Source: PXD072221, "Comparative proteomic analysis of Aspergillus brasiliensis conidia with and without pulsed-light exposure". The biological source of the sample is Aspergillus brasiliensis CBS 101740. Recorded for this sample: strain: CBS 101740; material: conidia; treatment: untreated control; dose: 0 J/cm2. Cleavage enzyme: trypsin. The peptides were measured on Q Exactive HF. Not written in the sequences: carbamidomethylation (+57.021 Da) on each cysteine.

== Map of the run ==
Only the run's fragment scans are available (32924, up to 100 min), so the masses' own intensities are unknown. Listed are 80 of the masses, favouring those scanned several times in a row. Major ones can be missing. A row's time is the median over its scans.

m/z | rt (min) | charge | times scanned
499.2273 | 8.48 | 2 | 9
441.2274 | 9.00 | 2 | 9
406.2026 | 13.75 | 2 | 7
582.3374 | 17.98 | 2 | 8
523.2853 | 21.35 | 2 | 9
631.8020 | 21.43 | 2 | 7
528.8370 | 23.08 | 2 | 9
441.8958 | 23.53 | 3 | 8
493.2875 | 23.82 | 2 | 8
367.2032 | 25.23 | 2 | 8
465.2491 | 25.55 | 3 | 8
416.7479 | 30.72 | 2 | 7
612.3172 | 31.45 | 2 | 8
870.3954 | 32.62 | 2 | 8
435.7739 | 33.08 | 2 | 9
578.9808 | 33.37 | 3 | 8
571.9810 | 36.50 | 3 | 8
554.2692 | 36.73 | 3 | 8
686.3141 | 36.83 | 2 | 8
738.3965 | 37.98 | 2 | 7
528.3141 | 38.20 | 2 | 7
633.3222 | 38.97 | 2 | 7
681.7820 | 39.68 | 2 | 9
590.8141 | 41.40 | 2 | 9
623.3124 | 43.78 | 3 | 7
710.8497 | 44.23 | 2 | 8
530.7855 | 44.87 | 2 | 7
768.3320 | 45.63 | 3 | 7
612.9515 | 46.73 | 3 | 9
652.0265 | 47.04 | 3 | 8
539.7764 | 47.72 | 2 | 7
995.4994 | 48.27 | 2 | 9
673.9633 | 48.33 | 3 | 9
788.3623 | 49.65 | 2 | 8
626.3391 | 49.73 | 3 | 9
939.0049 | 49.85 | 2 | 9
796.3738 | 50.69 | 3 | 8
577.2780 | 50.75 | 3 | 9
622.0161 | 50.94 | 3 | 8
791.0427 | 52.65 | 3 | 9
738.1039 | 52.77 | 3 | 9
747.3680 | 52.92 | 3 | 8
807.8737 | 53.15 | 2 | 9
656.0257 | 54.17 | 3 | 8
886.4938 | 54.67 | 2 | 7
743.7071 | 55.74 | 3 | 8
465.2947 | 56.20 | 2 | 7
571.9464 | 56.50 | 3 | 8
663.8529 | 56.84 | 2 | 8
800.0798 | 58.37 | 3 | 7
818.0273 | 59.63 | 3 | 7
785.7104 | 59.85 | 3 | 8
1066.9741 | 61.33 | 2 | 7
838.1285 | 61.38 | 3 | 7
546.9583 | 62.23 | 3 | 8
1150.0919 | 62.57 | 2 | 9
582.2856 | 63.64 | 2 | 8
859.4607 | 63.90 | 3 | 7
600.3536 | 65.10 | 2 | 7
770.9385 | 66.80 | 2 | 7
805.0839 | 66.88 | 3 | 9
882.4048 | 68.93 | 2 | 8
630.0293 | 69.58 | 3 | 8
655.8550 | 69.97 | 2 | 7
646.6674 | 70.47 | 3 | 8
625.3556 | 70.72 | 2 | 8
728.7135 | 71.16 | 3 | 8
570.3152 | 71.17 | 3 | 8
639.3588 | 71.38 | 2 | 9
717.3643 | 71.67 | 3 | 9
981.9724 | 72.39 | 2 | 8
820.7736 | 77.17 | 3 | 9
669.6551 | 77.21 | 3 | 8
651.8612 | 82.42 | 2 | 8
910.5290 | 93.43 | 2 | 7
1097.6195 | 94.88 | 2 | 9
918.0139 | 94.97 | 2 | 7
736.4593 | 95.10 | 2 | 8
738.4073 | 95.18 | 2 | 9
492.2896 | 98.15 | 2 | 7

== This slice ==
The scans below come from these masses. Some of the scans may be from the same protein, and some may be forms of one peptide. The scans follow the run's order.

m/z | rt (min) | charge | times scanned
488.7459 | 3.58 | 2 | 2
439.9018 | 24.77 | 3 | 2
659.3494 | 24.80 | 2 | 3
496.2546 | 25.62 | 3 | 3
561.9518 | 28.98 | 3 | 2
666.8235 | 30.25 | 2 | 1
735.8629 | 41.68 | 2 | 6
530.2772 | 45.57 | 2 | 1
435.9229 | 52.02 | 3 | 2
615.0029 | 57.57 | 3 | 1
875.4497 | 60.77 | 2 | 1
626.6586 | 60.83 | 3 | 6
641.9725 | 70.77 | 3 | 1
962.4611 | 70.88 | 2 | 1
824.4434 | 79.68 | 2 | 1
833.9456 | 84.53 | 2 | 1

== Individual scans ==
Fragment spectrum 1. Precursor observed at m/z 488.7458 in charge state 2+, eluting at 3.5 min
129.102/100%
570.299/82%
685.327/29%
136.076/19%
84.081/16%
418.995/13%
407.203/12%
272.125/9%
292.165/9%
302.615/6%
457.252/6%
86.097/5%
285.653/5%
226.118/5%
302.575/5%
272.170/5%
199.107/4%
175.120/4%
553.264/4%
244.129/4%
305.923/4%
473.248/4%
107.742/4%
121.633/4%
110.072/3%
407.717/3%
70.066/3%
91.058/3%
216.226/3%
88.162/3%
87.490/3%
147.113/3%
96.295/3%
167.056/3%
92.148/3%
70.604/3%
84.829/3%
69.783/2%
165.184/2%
Marked peaks: y1 +R = 175.120; y2 +P = 272.170; y4 +NS = 473.248; y5 +P = 570.299; y5^2+ = 285.653; y6 +D = 685.327; b2 +YK = 292.165; int KD = 244.129; imm(P) = 70.066; imm(K-17) = 84.081; imm(Y) = 136.076
ID: YKDPNSPR (0.98)
From: Sphingolipid long chain base-responsive protein PIL1 (ASPBRDRAFT_673367, A0A1L9UMG1)

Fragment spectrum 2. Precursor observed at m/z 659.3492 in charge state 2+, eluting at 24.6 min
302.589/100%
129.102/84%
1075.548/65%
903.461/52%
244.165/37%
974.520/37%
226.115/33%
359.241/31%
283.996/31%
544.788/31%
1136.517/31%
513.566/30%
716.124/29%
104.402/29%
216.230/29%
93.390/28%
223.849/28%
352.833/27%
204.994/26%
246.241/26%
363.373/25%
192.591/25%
Marked peaks: y3 +LAR = 359.241; y9 = 903.461; y10 +A = 974.520; y11 +T = 1075.548; b2-17 = 226.115
ID: KNTAGAFGPDLAR (0.90)
From: Sphingolipid long chain base-responsive protein PIL1 (ASPBRDRAFT_673367, A0A1L9UMG1)

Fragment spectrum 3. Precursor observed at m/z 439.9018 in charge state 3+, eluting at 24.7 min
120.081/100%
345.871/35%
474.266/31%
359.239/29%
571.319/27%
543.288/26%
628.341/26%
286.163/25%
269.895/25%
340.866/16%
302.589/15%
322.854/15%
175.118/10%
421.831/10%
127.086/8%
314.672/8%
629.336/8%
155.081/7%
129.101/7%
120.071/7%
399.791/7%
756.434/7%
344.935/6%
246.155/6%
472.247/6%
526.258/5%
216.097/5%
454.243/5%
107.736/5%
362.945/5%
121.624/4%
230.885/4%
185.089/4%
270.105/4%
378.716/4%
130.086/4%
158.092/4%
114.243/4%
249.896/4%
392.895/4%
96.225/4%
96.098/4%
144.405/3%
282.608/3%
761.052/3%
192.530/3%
Marked peaks: y1 +R = 175.118; y2 +A = 246.155; y3 +L = 359.239; y4 +D = 474.266; y5 +P = 571.319; y5^2+ = 286.163; y6 +G = 628.341; y6^2+ = 314.672; b5 = 472.247; b6 +A = 543.288; y1-17 = 158.092; b5-18 = 454.243; b6-17 = 526.258; int GP-28 = 127.086; int GP = 155.081; int NT = 216.097; int GPD = 270.105; imm(F) = 120.081
ID: KNTAGAFGPDLAR (0.99)
From: Sphingolipid long chain base-responsive protein PIL1 (ASPBRDRAFT_673367, A0A1L9UMG1)

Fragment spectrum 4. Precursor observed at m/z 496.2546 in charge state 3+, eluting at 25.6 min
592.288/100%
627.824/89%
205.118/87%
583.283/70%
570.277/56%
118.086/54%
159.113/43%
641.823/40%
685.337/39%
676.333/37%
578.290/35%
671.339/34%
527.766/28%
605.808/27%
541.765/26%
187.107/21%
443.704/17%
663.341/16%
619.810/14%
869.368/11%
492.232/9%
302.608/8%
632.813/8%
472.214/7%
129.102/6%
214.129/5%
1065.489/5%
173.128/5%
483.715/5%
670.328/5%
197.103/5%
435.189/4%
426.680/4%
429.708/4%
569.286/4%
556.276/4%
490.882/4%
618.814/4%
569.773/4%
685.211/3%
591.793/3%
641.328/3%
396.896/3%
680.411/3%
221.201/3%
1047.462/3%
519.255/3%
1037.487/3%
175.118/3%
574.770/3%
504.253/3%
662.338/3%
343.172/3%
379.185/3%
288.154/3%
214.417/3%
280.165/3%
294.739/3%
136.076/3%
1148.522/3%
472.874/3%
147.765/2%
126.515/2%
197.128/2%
Marked peaks: y1 +V = 118.086; y2 +S = 205.118; b2 +GR = 214.129; b3 +E = 343.172; b4 +E = 472.214; b6^2+ +ER = 379.185; b7^2+ +E = 443.704; b8^2+ +P = 492.232; b9^2+ +V = 541.765; b10^2+ +T = 592.288; b11^2+ +V = 641.823; b12^2+ +S = 685.337; y2-18 = 187.107; b2-17 = 197.103; b7-17 = 869.368; b7-17^2+ = 435.189; b8-17^2+ = 483.715; b9-17 = 1065.489; b10-18^2+ = 583.283; b11-18^2+ = 632.813; b12-18^2+ = 676.333; int PV = 197.128; int TVS = 288.154
ID: GREEEREPVTVSV (0.99)
From: Sphingolipid long chain base-responsive protein PIL1 (ASPBRDRAFT_673367, A0A1L9UMG1)

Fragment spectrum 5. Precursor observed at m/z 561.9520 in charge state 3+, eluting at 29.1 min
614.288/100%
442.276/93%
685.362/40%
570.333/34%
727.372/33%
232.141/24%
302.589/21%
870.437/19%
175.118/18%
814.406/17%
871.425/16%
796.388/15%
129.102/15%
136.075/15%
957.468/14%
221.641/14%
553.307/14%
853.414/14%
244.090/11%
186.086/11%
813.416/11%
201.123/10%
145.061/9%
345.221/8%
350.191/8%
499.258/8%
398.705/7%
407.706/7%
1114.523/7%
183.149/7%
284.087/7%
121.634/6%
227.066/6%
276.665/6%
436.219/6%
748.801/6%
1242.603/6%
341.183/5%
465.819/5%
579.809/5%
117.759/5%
Marked peaks: y1 +R = 175.118; y2 +G = 232.141; y3 +L = 345.221; y4 +P = 442.276; y4^2+ = 221.641; y5 +Q = 570.333; y6 +D = 685.362; y7 +Q = 813.416; y8 +G = 870.437; y9 +S = 957.468; b5 = 499.258; b6 +D = 614.288; b7 +L = 727.372; b8 +S = 814.406; b8^2+ = 407.706; b9 +G = 871.425; b9^2+ = 436.219; b11 +QD = 1114.523; y5-17 = 553.307; b8-18 = 796.388; b8-18^2+ = 398.705; b9-18 = 853.414; int SG = 145.061; int GQ = 186.086; int LS = 201.123; int QD = 244.090
ID: GREGVDLSGQDQPLGR (0.99)
From: Sphingolipid long chain base-responsive protein PIL1 (ASPBRDRAFT_673367, A0A1L9UMG1)

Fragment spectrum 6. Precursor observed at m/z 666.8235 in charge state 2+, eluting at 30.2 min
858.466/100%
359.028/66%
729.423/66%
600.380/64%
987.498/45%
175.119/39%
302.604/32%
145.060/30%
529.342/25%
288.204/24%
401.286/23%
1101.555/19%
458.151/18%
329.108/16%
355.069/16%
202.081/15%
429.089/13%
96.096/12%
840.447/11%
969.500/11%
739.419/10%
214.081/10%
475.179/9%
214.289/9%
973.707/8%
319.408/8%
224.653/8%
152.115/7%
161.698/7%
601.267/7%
Marked peaks: y1 +R = 175.119; y2 +L = 288.204; y3 +L = 401.286; y4 +Q = 529.342; y5 +A = 600.380; y6 +E = 729.423; y7 +E = 858.466; y8 +E = 987.498; y9 +N = 1101.555; b2 +SG = 145.060; b5 +SNE = 475.179; y7-18 = 840.447; y8-18 = 969.500; b3-18 = 214.081; b4-17 = 329.108; b5-17 = 458.151; int SN = 202.081
ID: SGSNEEEAQLLR (0.99)
From: Eukaryotic translation initiation factor 3 subunit L (ASPBRDRAFT_65600, A0A1L9UJP0)

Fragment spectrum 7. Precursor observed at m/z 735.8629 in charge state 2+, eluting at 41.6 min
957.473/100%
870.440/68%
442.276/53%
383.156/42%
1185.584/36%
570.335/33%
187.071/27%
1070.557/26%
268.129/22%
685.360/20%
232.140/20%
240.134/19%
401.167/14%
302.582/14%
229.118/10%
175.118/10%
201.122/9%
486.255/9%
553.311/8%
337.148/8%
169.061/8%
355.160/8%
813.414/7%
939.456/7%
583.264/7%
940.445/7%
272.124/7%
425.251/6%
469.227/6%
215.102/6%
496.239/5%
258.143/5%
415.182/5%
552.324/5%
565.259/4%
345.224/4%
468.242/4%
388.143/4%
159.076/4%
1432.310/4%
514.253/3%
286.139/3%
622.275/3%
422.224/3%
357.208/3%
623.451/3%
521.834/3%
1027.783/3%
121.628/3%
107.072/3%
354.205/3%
Against scan 5, the neutral mass is about 213.12 Da lighter. Shared peaks include scan 5's y2, y3, y4, y5, y6, y7, y8 and y9. Shifted by that mass: that scan's b5 to 286.139 (b3 here), b6 to 401.167 (b4 here), b7 to 514.253 (b5 here).
Marked peaks: y1 +R = 175.118; y2 +G = 232.140; y3 +L = 345.224; y4 +P = 442.276; y5 +Q = 570.335; y6 +D = 685.360; y7 +Q = 813.414; y8 +G = 870.440; y9 +S = 957.473; y10 +L = 1070.557; y11 +D = 1185.584; b2 +EG = 187.071; b3 +V = 286.139; b4 +D = 401.167; b5 +L = 514.253; y4-17 = 425.251; y5-17 = 553.311; y9-18 = 939.456; y9-17 = 940.445; b2-18 = 169.061; b3-18 = 268.129; b4-18 = 383.156; b5-18 = 496.239; a2 = 159.076; a3 = 258.143; a5 = 486.255; int LS = 201.122; int VD = 215.102; int DL = 229.118; int GVD = 272.124; int SGQD = 388.143
ID: EGVDLSGQDQPLGR (0.99)
From: Sphingolipid long chain base-responsive protein PIL1 (ASPBRDRAFT_673367, A0A1L9UMG1)

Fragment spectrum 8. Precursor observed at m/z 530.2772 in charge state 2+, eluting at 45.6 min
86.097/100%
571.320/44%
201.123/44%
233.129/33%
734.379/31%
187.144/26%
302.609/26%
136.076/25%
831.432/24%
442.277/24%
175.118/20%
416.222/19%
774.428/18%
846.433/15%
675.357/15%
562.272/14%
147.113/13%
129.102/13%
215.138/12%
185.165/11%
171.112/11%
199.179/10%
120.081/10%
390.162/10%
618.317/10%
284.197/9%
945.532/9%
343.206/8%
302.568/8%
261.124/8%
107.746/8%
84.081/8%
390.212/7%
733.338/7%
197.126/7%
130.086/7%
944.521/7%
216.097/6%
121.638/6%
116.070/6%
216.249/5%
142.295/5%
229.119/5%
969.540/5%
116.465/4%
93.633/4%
Marked peaks: y1 +R = 175.118; y3 +AP = 343.206; y4 +V = 442.277; y5 +E = 571.320; y6 +Y = 734.379; y7 +P = 831.432; y7^2+ = 416.222; y8 +L = 944.521; b2 +DL = 229.119; a2 = 201.123; int VA = 171.112; int PY-28 = 233.129; int PY = 261.124; imm(L/I) = 86.097; imm(Y) = 136.076
ID: DLPYEVAPR (0.99)
From: UDP-glucose 4-epimerase (ASPBRDRAFT_190464, A0A1L9UZN8)

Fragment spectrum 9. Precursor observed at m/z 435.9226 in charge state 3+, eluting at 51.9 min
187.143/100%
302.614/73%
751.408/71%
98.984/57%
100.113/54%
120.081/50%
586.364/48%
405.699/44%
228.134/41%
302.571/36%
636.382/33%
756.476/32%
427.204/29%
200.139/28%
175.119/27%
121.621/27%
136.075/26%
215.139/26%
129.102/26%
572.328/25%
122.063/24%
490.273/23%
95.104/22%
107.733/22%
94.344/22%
Marked peaks: no assignments
ID: no reliable match

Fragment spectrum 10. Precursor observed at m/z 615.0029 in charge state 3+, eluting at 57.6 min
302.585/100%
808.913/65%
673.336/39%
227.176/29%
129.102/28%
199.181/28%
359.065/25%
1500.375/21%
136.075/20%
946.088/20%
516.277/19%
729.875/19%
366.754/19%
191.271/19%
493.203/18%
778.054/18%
Marked peaks: y8^2+ = 516.277; y12^2+ = 673.336; y13^2+ +L = 729.875; y15^2+ +AS = 808.913; b2 +LI = 227.176; a2 = 199.181
ID: LIASLGAADISERLEER (0.90)
From: Uncharacterized protein (ASPBRDRAFT_401909, A0A1L9UX75)

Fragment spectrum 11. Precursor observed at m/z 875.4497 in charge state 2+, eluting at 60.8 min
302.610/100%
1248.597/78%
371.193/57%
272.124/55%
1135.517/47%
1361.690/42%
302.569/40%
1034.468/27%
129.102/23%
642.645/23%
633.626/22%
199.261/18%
Marked peaks: y9 = 1034.468; y10 +T = 1135.517; y11 +L = 1248.597; y12 +I = 1361.690; y1-18 = 129.102; b3-18 = 272.124; b4-18 = 371.193
ID: STTVILTCGEEDAILK (0.90)
From: Glucosidase 2 subunit beta (ASPBRDRAFT_34814, A0A1L9U4T7)

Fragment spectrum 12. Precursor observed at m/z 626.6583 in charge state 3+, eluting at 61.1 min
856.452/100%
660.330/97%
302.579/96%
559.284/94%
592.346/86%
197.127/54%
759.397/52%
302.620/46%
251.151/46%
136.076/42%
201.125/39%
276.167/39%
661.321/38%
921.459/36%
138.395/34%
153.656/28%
Marked peaks: y2 +TR = 276.167; y5 +PGE = 559.284; y6 +T = 660.330; y7 +V = 759.397; y8 +P = 856.452; b2 +HL = 251.151; b5 +LDL = 592.346; b8 +VDD = 921.459; int PV = 197.127; int VT = 201.125
ID: HLLDLVDDTPVTPGETR (0.99)
From: Sphingolipid long chain base-responsive protein PIL1 (ASPBRDRAFT_673367, A0A1L9UMG1)

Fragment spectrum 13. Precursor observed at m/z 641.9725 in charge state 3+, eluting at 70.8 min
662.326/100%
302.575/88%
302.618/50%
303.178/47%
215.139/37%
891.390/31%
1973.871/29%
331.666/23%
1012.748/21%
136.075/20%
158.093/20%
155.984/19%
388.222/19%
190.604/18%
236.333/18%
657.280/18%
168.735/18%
Marked peaks: y2 +QR = 303.178; y5 +PFD = 662.326; y5^2+ = 331.666; y7 +ND = 891.390; y1-17 = 158.093; a2 = 215.139; imm(Y) = 136.075
ID: EIVNAYTELNDPFDQR (0.60)
From: Lysine--tRNA ligase (ASPBRDRAFT_36867, A0A1L9V152), if the peptide is right

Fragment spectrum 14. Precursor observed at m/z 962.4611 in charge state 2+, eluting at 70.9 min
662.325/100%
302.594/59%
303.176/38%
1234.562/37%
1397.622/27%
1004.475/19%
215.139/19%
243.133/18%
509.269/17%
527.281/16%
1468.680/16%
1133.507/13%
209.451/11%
Marked peaks: y2 +QR = 303.176; y5 +PFD = 662.325; y8 +LND = 1004.475; y9 +E = 1133.507; y10 +T = 1234.562; y11 +Y = 1397.622; y12 +A = 1468.680; b2 +EI = 243.133; b5 +VNA = 527.281; b5-18 = 509.269; a2 = 215.139
ID: EIVNAYTELNDPFDQR (0.99)
From: Lysine--tRNA ligase (ASPBRDRAFT_36867, A0A1L9V152)

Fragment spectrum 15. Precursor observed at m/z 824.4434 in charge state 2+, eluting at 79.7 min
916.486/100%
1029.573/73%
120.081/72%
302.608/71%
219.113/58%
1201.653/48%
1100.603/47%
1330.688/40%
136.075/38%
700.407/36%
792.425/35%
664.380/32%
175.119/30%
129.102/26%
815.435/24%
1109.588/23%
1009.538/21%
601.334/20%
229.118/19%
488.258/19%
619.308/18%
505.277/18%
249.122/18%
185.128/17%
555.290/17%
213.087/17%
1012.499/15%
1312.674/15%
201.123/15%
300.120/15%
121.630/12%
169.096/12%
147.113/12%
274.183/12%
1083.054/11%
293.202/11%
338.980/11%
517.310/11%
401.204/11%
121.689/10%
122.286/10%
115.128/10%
Marked peaks: y1 +R = 175.119; y4 +NAQ = 488.258; y5 +I = 601.334; y6 +V = 700.407; y7 +D = 815.435; y8 +T = 916.486; y9 +I = 1029.573; y10 +A = 1100.603; y11 +T = 1201.653; y12 +E = 1330.688; b2 +FA = 219.113; b6 = 619.308; y12-18 = 1312.674; int AI = 185.128; int VE-28 = 201.123; int VE = 229.118; int AVET = 401.204; imm(F) = 120.081
ID: FAVETAITDVINAQR (0.90)
From: UDP-glucose 4-epimerase (ASPBRDRAFT_190464, A0A1L9UZN8)

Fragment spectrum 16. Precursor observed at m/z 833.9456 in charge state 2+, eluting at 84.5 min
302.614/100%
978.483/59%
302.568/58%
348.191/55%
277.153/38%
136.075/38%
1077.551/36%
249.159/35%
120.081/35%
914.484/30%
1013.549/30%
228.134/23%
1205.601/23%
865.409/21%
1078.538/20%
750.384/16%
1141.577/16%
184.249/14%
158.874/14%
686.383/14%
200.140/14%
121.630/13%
Marked peaks: y6 = 750.384; y7 +D = 865.409; y8 +L = 978.483; y9 +V = 1077.551; y10 +Q = 1205.601; b2 +YL = 277.153; b3 +A = 348.191; y6-64 = 686.383; b9-18 = 1013.549; a2 = 249.159; int QV-28 = 200.140; int QV = 228.134; imm(Y) = 136.075
ID: YLALQVLDDVIM[+15.9949]TR picked at isotope +1 (0.99)
From: Importin N-terminal domain-containing protein (ASPBRDRAFT_41931, A0A1L9URC9)

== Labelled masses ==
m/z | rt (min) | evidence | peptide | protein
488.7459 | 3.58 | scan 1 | YKDPNSPR | Sphingolipid long chain base-responsive protein PIL1 (A0A1L9UMG1)
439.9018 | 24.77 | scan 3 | KNTAGAFGPDLAR | Sphingolipid long chain base-responsive protein PIL1 (A0A1L9UMG1)
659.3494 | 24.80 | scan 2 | KNTAGAFGPDLAR | Sphingolipid long chain base-responsive protein PIL1 (A0A1L9UMG1)
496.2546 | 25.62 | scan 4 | GREEEREPVTVSV | Sphingolipid long chain base-responsive protein PIL1 (A0A1L9UMG1)
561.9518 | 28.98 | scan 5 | GREGVDLSGQDQPLGR | Sphingolipid long chain base-responsive protein PIL1 (A0A1L9UMG1)
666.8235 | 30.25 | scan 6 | SGSNEEEAQLLR | Eukaryotic translation initiation factor 3 subunit L (A0A1L9UJP0)
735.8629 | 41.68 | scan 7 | EGVDLSGQDQPLGR | Sphingolipid long chain base-responsive protein PIL1 (A0A1L9UMG1)
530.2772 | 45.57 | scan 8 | DLPYEVAPR | UDP-glucose 4-epimerase (A0A1L9UZN8)
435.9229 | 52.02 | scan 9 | unknown | -
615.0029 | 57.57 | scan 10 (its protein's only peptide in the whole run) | LIASLGAADISERLEER | Uncharacterized protein (A0A1L9UX75) (rests on one peptide)
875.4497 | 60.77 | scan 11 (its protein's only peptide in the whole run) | STTVILTCGEEDAILK | Glucosidase 2 subunit beta (A0A1L9U4T7) (rests on one peptide)
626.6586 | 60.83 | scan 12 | HLLDLVDDTPVTPGETR | Sphingolipid long chain base-responsive protein PIL1 (A0A1L9UMG1)
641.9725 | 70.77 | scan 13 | EIVNAYTELNDPFDQR (uncertain) | Lysine--tRNA ligase (A0A1L9V152), if the peptide is right
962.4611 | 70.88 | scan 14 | EIVNAYTELNDPFDQR | Lysine--tRNA ligase (A0A1L9V152)
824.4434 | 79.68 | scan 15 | FAVETAITDVINAQR | UDP-glucose 4-epimerase (A0A1L9UZN8)
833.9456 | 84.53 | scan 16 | YLALQVLDDVIM[+15.9949]TR picked at isotope +1 | Importin N-terminal domain-containing protein (A0A1L9URC9)

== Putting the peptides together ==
- Scans 1, 2, 3, 4, 5, 7 and 12: 6 peptides of Sphingolipid long chain base-responsive protein PIL1 (ASPBRDRAFT_673367, A0A1L9UMG1). These scans cover residues 45-57, 159-166, 223-239, 290-305 and 337-349 of its 349 residues.
- Scans 8 and 15: 2 peptides of UDP-glucose 4-epimerase (ASPBRDRAFT_190464, A0A1L9UZN8). These scans cover residues 161-175 and 304-312 of its 371 residues.